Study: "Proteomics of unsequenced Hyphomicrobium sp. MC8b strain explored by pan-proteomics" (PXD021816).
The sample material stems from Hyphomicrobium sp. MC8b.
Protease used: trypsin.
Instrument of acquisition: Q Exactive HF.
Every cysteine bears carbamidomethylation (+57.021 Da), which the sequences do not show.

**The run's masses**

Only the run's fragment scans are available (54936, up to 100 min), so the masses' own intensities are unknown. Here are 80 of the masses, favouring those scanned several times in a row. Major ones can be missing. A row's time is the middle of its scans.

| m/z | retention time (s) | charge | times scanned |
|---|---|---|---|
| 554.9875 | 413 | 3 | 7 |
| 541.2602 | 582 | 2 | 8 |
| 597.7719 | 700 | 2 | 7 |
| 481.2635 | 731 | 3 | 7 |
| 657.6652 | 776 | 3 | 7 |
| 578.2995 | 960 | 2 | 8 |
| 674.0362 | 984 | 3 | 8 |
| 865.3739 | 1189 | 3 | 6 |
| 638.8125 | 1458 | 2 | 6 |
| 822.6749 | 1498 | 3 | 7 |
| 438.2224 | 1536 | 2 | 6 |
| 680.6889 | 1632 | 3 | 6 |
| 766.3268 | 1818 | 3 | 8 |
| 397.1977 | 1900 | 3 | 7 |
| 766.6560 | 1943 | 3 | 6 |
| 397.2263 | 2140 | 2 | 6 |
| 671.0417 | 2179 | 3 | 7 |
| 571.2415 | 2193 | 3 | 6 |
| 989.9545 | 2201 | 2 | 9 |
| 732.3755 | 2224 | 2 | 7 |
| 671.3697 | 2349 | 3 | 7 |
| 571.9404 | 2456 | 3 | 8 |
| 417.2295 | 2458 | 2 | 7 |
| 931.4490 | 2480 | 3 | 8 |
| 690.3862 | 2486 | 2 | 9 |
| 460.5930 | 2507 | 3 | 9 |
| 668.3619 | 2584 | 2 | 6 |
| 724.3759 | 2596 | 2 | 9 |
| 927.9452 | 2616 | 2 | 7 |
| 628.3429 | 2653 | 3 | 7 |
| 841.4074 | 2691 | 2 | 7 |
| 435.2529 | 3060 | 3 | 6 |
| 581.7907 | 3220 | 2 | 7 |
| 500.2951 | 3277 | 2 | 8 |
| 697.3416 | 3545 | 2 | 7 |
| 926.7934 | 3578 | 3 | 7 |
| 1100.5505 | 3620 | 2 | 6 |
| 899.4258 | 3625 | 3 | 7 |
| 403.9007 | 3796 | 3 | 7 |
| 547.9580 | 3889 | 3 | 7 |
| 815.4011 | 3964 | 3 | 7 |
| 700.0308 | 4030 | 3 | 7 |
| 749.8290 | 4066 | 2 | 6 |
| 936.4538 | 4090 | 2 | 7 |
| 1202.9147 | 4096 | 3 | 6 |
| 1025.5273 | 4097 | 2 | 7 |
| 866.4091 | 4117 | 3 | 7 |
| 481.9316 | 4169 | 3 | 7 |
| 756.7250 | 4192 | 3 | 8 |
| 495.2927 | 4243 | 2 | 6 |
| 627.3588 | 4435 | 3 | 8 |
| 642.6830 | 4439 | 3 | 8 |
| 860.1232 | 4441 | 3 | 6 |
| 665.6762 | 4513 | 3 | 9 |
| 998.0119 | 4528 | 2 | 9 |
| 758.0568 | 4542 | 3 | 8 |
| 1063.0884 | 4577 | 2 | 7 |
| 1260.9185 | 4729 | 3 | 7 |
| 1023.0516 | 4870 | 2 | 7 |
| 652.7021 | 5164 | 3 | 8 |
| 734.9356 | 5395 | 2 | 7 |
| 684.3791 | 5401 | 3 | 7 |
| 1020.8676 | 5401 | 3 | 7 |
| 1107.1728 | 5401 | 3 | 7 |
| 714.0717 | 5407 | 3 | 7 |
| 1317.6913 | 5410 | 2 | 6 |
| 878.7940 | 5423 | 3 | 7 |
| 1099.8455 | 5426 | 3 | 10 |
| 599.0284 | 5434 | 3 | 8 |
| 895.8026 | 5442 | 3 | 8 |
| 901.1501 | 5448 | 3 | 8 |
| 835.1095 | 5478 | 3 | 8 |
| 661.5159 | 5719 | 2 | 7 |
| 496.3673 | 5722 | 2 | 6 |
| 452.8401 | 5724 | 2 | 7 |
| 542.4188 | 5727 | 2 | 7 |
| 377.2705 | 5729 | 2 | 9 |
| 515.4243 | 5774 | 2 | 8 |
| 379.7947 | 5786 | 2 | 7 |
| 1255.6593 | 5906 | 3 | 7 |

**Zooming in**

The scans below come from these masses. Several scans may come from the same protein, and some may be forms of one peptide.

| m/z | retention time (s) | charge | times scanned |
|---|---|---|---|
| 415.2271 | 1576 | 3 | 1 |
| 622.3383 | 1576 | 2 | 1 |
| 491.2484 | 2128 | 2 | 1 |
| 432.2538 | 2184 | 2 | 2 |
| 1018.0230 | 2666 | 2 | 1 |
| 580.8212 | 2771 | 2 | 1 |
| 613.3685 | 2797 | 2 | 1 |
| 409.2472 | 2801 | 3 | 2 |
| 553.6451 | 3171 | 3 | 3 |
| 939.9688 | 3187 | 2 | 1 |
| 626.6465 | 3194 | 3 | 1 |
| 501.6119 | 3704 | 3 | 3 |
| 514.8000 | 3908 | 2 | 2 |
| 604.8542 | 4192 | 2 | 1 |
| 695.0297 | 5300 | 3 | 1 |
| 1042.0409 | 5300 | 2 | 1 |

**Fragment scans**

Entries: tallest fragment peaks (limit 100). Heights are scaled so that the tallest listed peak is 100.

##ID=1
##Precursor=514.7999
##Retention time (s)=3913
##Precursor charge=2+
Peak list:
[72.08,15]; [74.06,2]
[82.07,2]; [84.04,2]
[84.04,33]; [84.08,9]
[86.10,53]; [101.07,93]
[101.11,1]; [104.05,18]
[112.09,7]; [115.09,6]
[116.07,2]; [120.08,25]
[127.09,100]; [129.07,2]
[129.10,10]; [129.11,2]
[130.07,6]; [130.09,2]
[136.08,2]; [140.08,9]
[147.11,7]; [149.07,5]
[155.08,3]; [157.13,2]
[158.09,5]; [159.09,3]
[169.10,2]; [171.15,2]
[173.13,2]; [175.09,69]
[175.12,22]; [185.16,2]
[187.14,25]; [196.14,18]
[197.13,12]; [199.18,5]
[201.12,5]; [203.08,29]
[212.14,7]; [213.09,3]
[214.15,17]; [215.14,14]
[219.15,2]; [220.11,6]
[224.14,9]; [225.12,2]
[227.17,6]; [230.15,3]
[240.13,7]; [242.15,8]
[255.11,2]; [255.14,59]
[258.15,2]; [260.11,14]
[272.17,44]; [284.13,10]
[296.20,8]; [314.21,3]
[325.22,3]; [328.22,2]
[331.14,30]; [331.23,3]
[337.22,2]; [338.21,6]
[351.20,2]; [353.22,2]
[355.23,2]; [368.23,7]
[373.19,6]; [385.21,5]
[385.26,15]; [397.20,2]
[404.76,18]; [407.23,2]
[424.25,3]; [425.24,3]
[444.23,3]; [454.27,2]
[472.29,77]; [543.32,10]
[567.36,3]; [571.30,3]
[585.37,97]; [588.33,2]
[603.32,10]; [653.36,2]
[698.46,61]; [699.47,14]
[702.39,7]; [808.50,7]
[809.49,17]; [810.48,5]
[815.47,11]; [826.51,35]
ID: AMQLLSLPR 0.99
From: a variant or close relative of DNA topoisomerase 1 (topA, A0A1I7N176, Hyphomicrobium facile)
Identified fragments: 175.12: y1 | 272.17: y2 | 472.29: y4 | 585.37: y5 | 698.46: y6 | 826.51: y7 | 203.08: b2 | 331.14: b3 | 444.23: b4 | 158.09: y1-17 | 255.14: y2-17 | 368.23: y3-17 | 454.27: y4-18 | 567.36: y5-18 | 808.50: y7-18 | 809.49: y7-17 | 404.76: y7-18^2 | 175.09: a2 | 173.13: internal LS-28 | 199.18: internal LL-28 | 201.12: internal LS | 214.15: internal QL-28 | 227.17: internal LL | 242.15: internal QL | 260.11: internal MQ | 296.20: internal LLS-18 | 314.21: internal LLS | 355.23: internal QLL | 373.19: internal MQL | 84.04: immonium Q-17 | 86.10: immonium L/I | 101.07: immonium Q | 104.05: immonium M | 112.09: immonium R-17 | 129.11: immonium R

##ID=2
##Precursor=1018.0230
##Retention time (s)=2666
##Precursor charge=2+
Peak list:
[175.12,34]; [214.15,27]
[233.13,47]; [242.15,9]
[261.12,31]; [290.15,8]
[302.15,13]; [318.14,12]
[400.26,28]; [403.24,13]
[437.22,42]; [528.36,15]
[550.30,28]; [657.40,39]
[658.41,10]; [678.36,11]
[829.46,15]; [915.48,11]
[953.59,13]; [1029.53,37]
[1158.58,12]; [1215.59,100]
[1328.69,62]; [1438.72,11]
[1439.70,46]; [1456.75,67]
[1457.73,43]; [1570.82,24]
ID: FGPYLQLGEAEGDEKPKR with an M+1 precursor 0.99
From: a variant or close relative of DNA topoisomerase 1 (topA, A0A1I7N176, Hyphomicrobium facile)
Identified fragments: 175.12: y1 | 400.26: y3 | 528.36: y4 | 657.40: y5 | 829.46: y7 | 1029.53: y9 | 1158.58: y10 | 1215.59: y11 | 1328.69: y12 | 1456.75: y13 | 915.48: y16^2 | 302.15: b3 | 1438.72: y13-18 | 1439.70: y13-17 | 214.15: internal LQ-28 | 233.13: internal PY-28 | 242.15: internal LQ | 261.12: internal PY | 318.14: internal GPY

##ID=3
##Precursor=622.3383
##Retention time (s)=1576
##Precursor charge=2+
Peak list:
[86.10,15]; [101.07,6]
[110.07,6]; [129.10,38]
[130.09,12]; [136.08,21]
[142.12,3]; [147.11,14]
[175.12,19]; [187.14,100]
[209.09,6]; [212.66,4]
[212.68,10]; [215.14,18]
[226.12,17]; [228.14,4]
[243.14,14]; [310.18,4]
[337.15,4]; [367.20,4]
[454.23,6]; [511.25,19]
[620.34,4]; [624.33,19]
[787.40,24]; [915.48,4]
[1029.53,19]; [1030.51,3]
ID: TINKYLGSGYK 0.99
From: DNA topoisomerase 1 (topA, A0A1I7N176, Hyphomicrobium facile)
Identified fragments: 147.11: y1 | 310.18: y2 | 367.20: y3 | 454.23: y4 | 511.25: y5 | 624.33: y6 | 787.40: y7 | 915.48: y8 | 1029.53: y9 | 215.14: b2 | 620.34: b5 | 129.10: y1-18 | 130.09: y1-17 | 187.14: a2 | 228.14: internal IN | 243.14: internal NK | 86.10: immonium L/I | 136.08: immonium Y

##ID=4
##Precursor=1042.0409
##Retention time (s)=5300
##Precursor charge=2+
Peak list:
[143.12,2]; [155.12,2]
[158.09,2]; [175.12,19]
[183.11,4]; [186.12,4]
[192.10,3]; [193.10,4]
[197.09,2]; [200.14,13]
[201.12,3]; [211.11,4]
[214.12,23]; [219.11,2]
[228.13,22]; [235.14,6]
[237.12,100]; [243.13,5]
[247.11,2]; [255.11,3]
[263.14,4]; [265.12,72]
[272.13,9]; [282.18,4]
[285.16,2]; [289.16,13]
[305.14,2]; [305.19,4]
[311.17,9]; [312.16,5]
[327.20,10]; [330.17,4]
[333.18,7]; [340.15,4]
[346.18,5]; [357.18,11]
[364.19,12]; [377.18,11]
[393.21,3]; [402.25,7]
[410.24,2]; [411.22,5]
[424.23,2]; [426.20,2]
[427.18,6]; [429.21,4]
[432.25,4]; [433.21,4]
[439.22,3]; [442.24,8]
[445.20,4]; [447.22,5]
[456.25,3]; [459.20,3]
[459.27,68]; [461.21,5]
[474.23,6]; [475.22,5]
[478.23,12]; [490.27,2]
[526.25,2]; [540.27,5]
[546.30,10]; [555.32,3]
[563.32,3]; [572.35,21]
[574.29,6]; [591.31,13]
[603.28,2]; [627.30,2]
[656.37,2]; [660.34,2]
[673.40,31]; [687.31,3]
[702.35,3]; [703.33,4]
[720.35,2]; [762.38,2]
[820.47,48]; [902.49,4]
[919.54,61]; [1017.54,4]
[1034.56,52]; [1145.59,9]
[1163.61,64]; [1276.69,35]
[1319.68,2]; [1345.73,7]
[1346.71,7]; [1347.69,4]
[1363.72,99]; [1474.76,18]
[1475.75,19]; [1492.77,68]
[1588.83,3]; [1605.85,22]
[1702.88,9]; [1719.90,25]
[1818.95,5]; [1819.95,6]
ID: unassigned

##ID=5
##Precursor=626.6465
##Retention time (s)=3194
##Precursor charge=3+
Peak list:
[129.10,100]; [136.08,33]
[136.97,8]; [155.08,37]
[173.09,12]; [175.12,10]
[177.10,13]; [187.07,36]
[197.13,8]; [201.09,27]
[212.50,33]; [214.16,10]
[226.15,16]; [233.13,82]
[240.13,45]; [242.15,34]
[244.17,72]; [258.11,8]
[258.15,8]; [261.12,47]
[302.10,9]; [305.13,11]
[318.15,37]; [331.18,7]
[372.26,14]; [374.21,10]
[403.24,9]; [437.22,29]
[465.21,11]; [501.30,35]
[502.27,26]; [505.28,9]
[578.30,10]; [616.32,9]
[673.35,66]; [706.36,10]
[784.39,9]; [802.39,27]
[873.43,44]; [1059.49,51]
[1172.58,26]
ID: FGPYLQLGEAEGDEKPK 0.99
From: a variant or close relative of DNA topoisomerase 1 (topA, A0A1I7N176, Hyphomicrobium facile)
Identified fragments: 244.17: y2 | 372.26: y3 | 501.30: y4 | 673.35: y6 | 802.39: y7 | 873.43: y8 | 437.22: y8^2 | 1059.49: y10 | 1172.58: y11 | 465.21: b4 | 578.30: b5 | 706.36: b6 | 129.10: y1-18 | 226.15: y2-18 | 242.15: y4-18^2 | 784.39: y7-18 | 177.10: a2 | 155.08: internal GP | 173.09: internal EA-28 | 187.07: internal GE | 201.09: internal EA | 233.13: internal PY-28 | 258.11: internal GEA | 261.12: internal PY | 302.10: internal EGD | 318.15: internal GPY | 374.21: internal PYL | 502.27: internal PYLQ | 136.08: immonium Y

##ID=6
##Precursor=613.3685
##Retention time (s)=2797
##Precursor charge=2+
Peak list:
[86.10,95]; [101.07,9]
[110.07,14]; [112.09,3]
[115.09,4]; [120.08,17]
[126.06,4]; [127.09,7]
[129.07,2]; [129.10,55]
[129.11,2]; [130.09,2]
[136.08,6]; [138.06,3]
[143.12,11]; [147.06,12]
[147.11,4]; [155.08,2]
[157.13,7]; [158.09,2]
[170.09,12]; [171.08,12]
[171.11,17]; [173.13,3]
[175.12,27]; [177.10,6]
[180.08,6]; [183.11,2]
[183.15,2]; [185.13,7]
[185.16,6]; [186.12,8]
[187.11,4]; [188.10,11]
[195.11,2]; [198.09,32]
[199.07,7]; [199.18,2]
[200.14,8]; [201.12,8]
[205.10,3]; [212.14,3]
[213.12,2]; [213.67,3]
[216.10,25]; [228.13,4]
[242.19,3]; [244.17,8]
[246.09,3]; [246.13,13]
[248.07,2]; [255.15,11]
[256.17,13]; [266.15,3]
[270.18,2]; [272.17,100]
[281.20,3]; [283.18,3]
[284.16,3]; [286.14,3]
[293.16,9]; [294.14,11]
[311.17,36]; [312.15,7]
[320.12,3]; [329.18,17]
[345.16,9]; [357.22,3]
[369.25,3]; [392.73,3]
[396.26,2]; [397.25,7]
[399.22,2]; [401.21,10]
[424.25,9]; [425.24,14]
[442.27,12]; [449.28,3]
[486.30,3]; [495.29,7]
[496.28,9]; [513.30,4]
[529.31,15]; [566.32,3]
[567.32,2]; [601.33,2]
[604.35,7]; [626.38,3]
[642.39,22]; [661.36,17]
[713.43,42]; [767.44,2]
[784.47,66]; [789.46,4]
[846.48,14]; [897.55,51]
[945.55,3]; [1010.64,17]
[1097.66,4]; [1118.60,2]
ID: QSILAALKEPR 0.99
From: DNA topoisomerase 1 (topA, A0A1I7N176, Hyphomicrobium facile)
Identified fragments: 175.12: y1 | 272.17: y2 | 401.21: y3 | 529.31: y4 | 642.39: y5 | 713.43: y6 | 357.22: y6^2 | 784.47: y7 | 392.73: y7^2 | 897.55: y8 | 449.28: y8^2 | 1010.64: y9 | 1097.66: y10 | 216.10: b2 | 329.18: b3 | 513.30: b5 | 158.09: y1-17 | 255.15: y2-17 | 767.44: y7-17 | 198.09: b2-18 | 199.07: b2-17 | 311.17: b3-18 | 312.15: b3-17 | 424.25: b4-18 | 425.24: b4-17 | 495.29: b5-18 | 496.28: b5-17 | 566.32: b6-18 | 567.32: b6-17 | 101.07: a1 | 188.10: a2 | 157.13: internal LA-28 | 173.13: internal SI-28 | 183.11: internal SI-18 | 185.13: internal LA | 201.12: internal SI | 242.19: internal LK | 256.17: internal LAA | 369.25: internal ILAA | 86.10: immonium L/I | 112.09: immonium R-17 | 129.11: immonium R

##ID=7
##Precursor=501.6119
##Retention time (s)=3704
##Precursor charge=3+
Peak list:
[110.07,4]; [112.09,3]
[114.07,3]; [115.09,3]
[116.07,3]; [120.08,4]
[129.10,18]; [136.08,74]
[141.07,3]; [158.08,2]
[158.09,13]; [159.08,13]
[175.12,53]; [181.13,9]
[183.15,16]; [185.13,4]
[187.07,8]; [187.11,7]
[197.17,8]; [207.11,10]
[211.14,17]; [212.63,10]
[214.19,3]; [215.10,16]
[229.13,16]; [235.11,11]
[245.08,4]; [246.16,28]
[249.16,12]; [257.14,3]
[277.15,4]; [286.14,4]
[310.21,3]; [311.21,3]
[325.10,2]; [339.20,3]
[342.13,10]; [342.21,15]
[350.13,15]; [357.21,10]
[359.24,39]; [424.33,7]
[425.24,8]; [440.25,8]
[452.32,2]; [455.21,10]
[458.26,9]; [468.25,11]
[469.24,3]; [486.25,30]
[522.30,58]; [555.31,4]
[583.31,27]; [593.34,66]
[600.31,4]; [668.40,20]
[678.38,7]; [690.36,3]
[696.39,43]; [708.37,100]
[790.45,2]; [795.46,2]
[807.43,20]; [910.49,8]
ID: KIDEPLVDAYLAR 0.99
From: DNA topoisomerase 1 (topA, A0A1I7N176, Hyphomicrobium facile)
Identified fragments: 175.12: y1 | 246.16: y2 | 359.24: y3 | 522.30: y4 | 593.34: y5 | 708.37: y6 | 807.43: y7 | 357.21: b3 | 486.25: b4 | 583.31: b5 | 696.39: b6 | 795.46: b7 | 910.49: b8 | 158.09: y1-17 | 229.13: y2-17 | 342.21: y3-17 | 690.36: y6-18 | 339.20: b3-18 | 468.25: b4-18 | 678.38: b6-18 | 214.19: a2 | 458.26: a4 | 555.31: a5 | 668.40: a6 | 159.08: internal DA-28 | 183.15: internal PL-28 | 185.13: internal LA | 187.07: internal DA | 187.11: internal VD-28 | 207.11: internal AY-28 | 211.14: internal PL | 215.10: internal VD | 235.11: internal AY | 245.08: internal DE | 249.16: internal YL-28 | 277.15: internal YL | 286.14: internal VDA | 310.21: internal PLV | 342.13: internal DEP | 350.13: internal DAY | 425.24: internal PLVD | 455.21: internal IDEP | 112.09: immonium R-17 | 136.08: immonium Y

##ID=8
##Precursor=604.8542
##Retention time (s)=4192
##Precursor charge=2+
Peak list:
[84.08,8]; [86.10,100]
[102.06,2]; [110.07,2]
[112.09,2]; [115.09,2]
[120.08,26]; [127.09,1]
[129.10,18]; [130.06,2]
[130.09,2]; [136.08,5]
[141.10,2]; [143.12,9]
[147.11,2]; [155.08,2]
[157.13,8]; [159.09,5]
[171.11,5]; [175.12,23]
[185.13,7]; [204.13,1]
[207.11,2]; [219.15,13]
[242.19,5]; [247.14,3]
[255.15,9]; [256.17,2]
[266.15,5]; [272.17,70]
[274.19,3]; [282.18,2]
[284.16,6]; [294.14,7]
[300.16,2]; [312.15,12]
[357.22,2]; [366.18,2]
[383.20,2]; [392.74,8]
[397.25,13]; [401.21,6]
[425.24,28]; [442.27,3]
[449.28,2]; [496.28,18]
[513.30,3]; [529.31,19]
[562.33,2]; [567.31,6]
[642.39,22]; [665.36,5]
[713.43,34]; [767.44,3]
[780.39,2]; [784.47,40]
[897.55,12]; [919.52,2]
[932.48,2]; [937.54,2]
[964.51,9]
Against scan 6, this peptide measures about 17.03 Da lighter. Recurring here: that scan's y4, y5, y6, y6^2, y7, y7^2, y8 and y8^2. Shifted by that mass: scan 6's b3 to 312.15, b5 to 496.28.
ID: [-17.0265]-QSILAALKEPR 0.99
From: DNA topoisomerase 1 (topA, A0A1I7N176, Hyphomicrobium facile)
Identified fragments: 175.12: y1 | 272.17: y2 | 401.21: y3 | 529.31: y4 | 642.39: y5 | 713.43: y6 | 357.22: y6^2 | 784.47: y7 | 392.74: y7^2 | 897.55: y8 | 449.28: y8^2 | 312.15: b3 | 425.24: b4 | 496.28: b5 | 567.31: b6 | 937.54: b9 | 255.15: y2-17 | 767.44: y7-17 | 294.14: b3-18 | 919.52: b9-18 | 284.16: a3 | 397.25: a4 | 157.13: internal LA-28 | 185.13: internal LA | 242.19: internal LK | 256.17: internal LAA | 442.27: internal ALKE | 84.08: immonium K-17 | 86.10: immonium L/I | 102.06: immonium E | 112.09: immonium R-17

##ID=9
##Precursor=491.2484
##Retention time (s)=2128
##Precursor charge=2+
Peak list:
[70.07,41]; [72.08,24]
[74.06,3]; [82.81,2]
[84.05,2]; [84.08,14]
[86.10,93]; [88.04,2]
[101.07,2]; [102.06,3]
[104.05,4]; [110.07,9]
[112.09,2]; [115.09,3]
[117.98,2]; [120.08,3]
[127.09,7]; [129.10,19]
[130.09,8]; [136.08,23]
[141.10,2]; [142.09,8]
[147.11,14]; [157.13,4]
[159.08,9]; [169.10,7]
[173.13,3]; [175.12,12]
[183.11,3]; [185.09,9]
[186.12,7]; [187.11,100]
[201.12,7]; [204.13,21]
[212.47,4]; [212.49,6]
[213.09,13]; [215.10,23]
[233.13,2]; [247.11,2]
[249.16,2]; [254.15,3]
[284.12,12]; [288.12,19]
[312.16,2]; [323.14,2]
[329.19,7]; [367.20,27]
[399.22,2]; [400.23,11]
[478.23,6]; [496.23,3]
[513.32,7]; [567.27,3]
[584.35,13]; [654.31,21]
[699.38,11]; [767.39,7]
ID: DVISAEYGK 0.99
From: a variant or close relative of DNA topoisomerase 1 (topA, A0A1I7N176, Hyphomicrobium facile)
Identified fragments: 147.11: y1 | 204.13: y2 | 367.20: y3 | 567.27: y5 | 654.31: y6 | 767.39: y7 | 215.10: b2 | 129.10: y1-18 | 130.09: y1-17 | 186.12: y2-18 | 478.23: y4-18 | 88.04: a1 | 187.11: a2 | 159.08: internal SA | 173.13: internal IS-28 | 183.11: internal IS-18 | 201.12: internal IS | 288.12: internal SAE | 72.08: immonium V | 84.05: immonium E-18 | 84.08: immonium K-17 | 86.10: immonium L/I | 102.06: immonium E | 136.08: immonium Y

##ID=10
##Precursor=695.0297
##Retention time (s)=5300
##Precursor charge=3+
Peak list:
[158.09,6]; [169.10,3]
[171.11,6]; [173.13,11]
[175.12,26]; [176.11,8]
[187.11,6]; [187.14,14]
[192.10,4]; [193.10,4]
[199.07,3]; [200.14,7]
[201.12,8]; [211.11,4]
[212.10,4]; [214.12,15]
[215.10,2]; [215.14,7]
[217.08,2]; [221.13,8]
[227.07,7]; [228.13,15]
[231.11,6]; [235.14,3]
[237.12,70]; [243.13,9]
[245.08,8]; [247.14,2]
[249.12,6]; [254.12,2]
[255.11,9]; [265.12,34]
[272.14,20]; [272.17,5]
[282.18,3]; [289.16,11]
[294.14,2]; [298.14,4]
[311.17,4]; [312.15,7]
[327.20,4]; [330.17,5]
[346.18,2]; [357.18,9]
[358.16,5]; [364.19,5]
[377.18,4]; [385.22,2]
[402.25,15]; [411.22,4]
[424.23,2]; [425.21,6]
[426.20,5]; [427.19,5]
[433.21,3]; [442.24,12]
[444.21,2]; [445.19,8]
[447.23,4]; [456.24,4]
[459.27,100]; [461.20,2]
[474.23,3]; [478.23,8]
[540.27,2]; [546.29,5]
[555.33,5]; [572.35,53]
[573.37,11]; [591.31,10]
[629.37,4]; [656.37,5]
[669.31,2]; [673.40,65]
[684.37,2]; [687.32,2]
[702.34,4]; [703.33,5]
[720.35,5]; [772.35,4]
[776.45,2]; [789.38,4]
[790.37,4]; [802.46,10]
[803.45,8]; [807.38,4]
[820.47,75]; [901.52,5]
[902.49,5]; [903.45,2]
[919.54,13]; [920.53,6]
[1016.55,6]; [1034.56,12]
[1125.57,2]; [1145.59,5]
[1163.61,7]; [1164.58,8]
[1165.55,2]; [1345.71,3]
ID: no reliable match

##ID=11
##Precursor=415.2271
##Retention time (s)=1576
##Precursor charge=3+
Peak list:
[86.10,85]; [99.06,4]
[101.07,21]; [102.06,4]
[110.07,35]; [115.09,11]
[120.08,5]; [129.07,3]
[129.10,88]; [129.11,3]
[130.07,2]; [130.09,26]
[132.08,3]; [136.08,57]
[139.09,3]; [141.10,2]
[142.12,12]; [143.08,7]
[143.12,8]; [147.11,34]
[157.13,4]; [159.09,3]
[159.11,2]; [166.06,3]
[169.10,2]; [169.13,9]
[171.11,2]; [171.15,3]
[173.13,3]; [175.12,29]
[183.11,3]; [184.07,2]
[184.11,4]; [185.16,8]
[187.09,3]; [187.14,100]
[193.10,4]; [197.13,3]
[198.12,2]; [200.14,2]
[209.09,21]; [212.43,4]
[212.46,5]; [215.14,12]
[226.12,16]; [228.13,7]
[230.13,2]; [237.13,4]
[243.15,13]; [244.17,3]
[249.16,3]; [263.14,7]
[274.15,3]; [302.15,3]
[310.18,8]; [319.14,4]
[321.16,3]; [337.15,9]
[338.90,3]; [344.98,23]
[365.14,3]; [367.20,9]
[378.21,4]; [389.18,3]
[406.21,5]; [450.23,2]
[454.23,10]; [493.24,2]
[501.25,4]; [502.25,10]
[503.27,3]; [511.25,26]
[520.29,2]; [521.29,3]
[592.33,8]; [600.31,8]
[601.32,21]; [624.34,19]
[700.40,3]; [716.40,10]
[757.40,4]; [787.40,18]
The same neutral mass as scan 3, at another charge and at about the same time. Recurring here: scan 3's b2, y1, y2, y3, y4, y5, y6 and y7.
ID: TINKYLGSGYK 0.99
From: DNA topoisomerase 1 (topA, A0A1I7N176, Hyphomicrobium facile)
Identified fragments: 147.11: y1 | 310.18: y2 | 367.20: y3 | 454.23: y4 | 511.25: y5 | 624.34: y6 | 787.40: y7 | 215.14: b2 | 129.10: y1-18 | 130.09: y1-17 | 493.24: y5-18 | 197.13: b2-18 | 716.40: b6-17 | 187.14: a2 | 143.12: internal LG-28 | 171.11: internal LG | 200.14: internal IN-28 | 228.13: internal IN | 243.15: internal NK | 365.14: internal GSGY | 406.21: internal NKY | 86.10: immonium L/I | 136.08: immonium Y

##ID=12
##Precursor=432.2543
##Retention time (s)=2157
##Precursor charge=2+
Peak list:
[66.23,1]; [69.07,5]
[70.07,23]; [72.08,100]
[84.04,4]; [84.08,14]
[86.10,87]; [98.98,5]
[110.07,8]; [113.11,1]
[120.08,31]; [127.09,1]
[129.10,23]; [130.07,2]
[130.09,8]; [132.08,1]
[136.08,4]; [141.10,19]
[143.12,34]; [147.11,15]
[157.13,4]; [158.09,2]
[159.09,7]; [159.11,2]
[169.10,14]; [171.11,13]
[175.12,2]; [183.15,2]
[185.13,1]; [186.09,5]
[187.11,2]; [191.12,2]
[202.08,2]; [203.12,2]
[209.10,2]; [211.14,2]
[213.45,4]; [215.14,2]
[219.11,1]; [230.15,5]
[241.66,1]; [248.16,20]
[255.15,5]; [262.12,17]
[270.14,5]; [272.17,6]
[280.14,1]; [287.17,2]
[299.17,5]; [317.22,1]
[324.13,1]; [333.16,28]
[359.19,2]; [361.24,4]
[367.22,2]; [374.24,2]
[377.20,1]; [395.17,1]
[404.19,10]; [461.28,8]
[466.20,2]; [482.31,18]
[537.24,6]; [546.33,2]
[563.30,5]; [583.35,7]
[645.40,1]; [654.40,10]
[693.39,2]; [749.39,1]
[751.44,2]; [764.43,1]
ID: VAFNAITK 0.99
From: DNA topoisomerase 1 (topA, A0A1I7N176, Hyphomicrobium facile)
Identified fragments: 147.11: y1 | 248.16: y2 | 361.24: y3 | 546.33: y5 | 693.39: y6 | 764.43: y7 | 171.11: b2 | 129.10: y1-18 | 130.09: y1-17 | 230.15: y2-18 | 143.12: a2 | 157.13: internal AI-28 | 158.09: internal NA-28 | 185.13: internal AI | 186.09: internal NA | 191.12: internal AF-28 | 215.14: internal IT | 219.11: internal AF | 262.12: internal FN | 299.17: internal NAI | 333.16: internal AFN | 404.19: internal AFNA | 72.08: immonium V | 84.08: immonium K-17 | 86.10: immonium L/I | 120.08: immonium F

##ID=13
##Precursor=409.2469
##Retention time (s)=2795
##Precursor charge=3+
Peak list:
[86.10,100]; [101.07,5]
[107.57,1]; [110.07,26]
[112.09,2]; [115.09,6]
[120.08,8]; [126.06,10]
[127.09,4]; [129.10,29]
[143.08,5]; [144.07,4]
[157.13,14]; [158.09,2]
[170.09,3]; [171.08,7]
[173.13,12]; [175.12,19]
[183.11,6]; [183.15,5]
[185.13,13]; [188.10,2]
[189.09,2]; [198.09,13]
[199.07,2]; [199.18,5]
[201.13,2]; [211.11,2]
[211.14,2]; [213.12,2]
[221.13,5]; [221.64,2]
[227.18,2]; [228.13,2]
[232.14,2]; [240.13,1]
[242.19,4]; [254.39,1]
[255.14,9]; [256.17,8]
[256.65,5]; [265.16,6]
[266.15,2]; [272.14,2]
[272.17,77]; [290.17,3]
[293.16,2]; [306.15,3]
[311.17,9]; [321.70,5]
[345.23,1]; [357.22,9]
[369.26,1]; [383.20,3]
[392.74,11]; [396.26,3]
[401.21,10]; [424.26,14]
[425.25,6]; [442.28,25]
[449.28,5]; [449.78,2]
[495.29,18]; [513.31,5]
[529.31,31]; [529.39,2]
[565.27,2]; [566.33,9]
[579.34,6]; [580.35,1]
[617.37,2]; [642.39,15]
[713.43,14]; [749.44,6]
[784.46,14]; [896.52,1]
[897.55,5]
The same neutral mass as scan 6, at another charge and at about the same time. Shared peaks include scan 6's y4, y5, y6, y6^2, y7, y7^2, y8 and y8^2.
ID: QSILAALKEPR 0.99
From: DNA topoisomerase 1 (topA, A0A1I7N176, Hyphomicrobium facile)
Identified fragments: 175.12: y1 | 272.17: y2 | 401.21: y3 | 529.31: y4 | 265.16: y4^2 | 642.39: y5 | 321.70: y5^2 | 713.43: y6 | 357.22: y6^2 | 784.46: y7 | 392.74: y7^2 | 897.55: y8 | 449.28: y8^2 | 513.31: b5 | 158.09: y1-17 | 255.14: y2-17 | 383.20: y3-18 | 256.65: y4-17^2 | 198.09: b2-18 | 199.07: b2-17 | 311.17: b3-18 | 424.26: b4-18 | 495.29: b5-18 | 566.33: b6-18 | 101.07: a1 | 188.10: a2 | 115.09: internal AA-28 | 143.08: internal AA | 157.13: internal LA-28 | 173.13: internal SI-28 | 183.11: internal SI-18 | 185.13: internal LA | 199.18: internal IL-28 | 201.13: internal SI | 227.18: internal IL | 242.19: internal LK | 256.17: internal LAA | 86.10: immonium L/I | 112.09: immonium R-17

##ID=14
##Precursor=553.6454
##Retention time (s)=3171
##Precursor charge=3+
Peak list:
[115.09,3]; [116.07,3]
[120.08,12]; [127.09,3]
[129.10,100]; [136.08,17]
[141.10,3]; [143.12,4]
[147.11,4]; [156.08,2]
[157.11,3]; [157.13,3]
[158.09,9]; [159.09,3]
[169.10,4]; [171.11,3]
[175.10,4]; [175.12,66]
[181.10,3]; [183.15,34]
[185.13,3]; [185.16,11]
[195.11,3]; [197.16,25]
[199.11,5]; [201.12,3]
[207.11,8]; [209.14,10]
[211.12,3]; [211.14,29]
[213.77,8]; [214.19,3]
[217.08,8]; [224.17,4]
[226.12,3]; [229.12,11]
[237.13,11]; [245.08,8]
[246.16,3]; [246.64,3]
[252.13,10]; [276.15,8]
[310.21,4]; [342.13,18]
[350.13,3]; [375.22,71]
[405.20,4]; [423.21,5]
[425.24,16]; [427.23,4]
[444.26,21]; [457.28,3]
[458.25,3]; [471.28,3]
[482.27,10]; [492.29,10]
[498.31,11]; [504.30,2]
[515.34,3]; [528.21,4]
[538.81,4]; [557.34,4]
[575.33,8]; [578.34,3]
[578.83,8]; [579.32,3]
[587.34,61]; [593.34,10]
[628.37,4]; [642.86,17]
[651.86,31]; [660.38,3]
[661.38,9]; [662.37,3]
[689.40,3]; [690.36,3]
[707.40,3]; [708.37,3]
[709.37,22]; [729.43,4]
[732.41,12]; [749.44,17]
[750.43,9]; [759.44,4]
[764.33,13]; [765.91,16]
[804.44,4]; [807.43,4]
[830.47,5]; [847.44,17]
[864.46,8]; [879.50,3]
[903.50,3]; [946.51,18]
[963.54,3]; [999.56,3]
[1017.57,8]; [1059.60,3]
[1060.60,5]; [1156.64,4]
Relative to scan 7, this peptide measures about 156.10 Da heavier. Recurring here: that scan's y1. Shifted by that mass: that scan's y3 to 515.34 (y4 here), y5 to 749.44 (y6 here), y6 to 864.46 (y7 here), y7 to 963.54 (y8 here).
ID: KIDEPLVDAYLARR 0.99
From: DNA topoisomerase 1 (topA, A0A1I7N176, Hyphomicrobium facile)
Identified fragments: 175.12: y1 | 515.34: y4 | 749.44: y6 | 375.22: y6^2 | 864.46: y7 | 963.54: y8 | 482.27: y8^2 | 538.81: y9^2 | 587.34: y10^2 | 651.86: y11^2 | 709.37: y12^2 | 765.91: y13^2 | 157.11: y1-18 | 158.09: y1-17 | 498.31: y4-17 | 661.38: y5-17 | 732.41: y6-17 | 847.44: y7-17 | 946.51: y8-17 | 1059.60: y9-17 | 1156.64: y10-17 | 578.34: y10-18^2 | 578.83: y10-17^2 | 642.86: y11-18^2 | 224.17: b2-18 | 214.19: a2 | 157.13: internal LA-28 | 183.15: internal PL-28 | 185.13: internal LA | 201.12: internal ID-28 | 211.14: internal PL | 217.08: internal DE-28 | 229.12: internal ID | 245.08: internal DE | 310.21: internal PLV | 342.13: internal DEP | 350.13: internal DAY | 425.24: internal PLVD | 136.08: immonium Y

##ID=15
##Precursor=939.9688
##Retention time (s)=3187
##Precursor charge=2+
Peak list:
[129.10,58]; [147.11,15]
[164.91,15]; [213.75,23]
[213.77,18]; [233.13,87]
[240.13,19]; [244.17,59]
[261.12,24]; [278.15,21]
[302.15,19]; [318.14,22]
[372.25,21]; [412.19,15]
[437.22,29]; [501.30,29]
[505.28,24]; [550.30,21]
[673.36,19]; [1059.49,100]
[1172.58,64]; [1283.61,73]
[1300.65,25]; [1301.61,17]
ID: FGPYLQLGEAEGDEKPK with an M+1 precursor 0.99
From: a variant or close relative of DNA topoisomerase 1 (topA, A0A1I7N176, Hyphomicrobium facile)
Identified fragments: 147.11: y1 | 244.17: y2 | 372.25: y3 | 501.30: y4 | 673.36: y6 | 437.22: y8^2 | 1059.49: y10 | 1172.58: y11 | 1300.65: y12 | 302.15: b3 | 129.10: y1-18 | 1283.61: y12-17 | 233.13: internal PY-28 | 261.12: internal PY | 318.14: internal GPY

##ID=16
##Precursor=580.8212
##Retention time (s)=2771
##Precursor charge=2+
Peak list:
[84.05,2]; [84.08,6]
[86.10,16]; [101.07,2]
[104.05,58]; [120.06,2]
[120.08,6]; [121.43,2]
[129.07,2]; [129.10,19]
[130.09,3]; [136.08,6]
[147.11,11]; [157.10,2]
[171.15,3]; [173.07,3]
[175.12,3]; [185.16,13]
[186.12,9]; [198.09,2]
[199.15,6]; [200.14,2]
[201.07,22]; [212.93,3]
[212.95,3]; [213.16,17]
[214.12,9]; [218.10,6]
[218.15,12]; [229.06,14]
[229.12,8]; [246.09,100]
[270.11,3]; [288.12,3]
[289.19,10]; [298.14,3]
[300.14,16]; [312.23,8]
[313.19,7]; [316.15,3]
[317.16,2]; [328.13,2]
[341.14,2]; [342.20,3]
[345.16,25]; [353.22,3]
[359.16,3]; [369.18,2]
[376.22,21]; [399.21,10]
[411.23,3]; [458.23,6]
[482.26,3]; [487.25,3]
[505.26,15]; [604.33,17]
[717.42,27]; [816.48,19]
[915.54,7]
ID: MNVVIVESAAK 0.99
From: DNA topoisomerase 1 (topA, A0A1I7N176, Hyphomicrobium facile)
Identified fragments: 147.11: y1 | 218.15: y2 | 289.19: y3 | 376.22: y4 | 505.26: y5 | 604.33: y6 | 717.42: y7 | 816.48: y8 | 915.54: y9 | 246.09: b2 | 345.16: b3 | 129.10: y1-18 | 130.09: y1-17 | 200.14: y2-18 | 487.25: y5-18 | 229.06: b2-17 | 328.13: b3-17 | 218.10: a2 | 317.16: a3 | 171.15: internal VV-28 | 185.16: internal VI-28 | 186.12: internal NV-28 | 199.15: internal VV | 213.16: internal VI | 214.12: internal NV | 229.12: internal VE | 270.11: internal ESA-18 | 288.12: internal ESA | 298.14: internal VES-18 | 312.23: internal VVI | 313.19: internal NVV | 316.15: internal VES | 342.20: internal IVE | 359.16: internal ESAA | 84.05: immonium E-18 | 84.08: immonium K-17 | 86.10: immonium L/I | 104.05: immonium M

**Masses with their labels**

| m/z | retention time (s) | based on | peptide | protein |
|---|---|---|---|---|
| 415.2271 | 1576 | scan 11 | TINKYLGSGYK | topA |
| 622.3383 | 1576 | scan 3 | TINKYLGSGYK | topA |
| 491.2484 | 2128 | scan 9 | DVISAEYGK | a variant or close relative of topA |
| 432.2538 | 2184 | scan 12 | VAFNAITK | topA |
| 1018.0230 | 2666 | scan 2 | FGPYLQLGEAEGDEKPKR with an M+1 precursor | a variant or close relative of topA |
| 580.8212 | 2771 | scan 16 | MNVVIVESAAK | topA |
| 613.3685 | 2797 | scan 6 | QSILAALKEPR | topA |
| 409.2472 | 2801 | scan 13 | QSILAALKEPR | topA |
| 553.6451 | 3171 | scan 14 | KIDEPLVDAYLARR | topA |
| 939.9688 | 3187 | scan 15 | FGPYLQLGEAEGDEKPK with an M+1 precursor | a variant or close relative of topA |
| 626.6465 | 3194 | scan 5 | FGPYLQLGEAEGDEKPK | a variant or close relative of topA |
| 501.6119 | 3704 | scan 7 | KIDEPLVDAYLAR | topA |
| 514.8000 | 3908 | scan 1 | AMQLLSLPR | a variant or close relative of topA |
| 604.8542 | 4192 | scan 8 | [-17.0265]-QSILAALKEPR | topA |
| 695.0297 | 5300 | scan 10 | unassigned | - |
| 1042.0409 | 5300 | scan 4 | unassigned | - |

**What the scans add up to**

- Scans 1, 2, 3, 5, 6, 7, 8, 9, 11, 12, 13, 14, 15 and 16: 10 peptides of DNA topoisomerase 1 (topA, A0A1I7N176, Hyphomicrobium facile) or of its close relatives.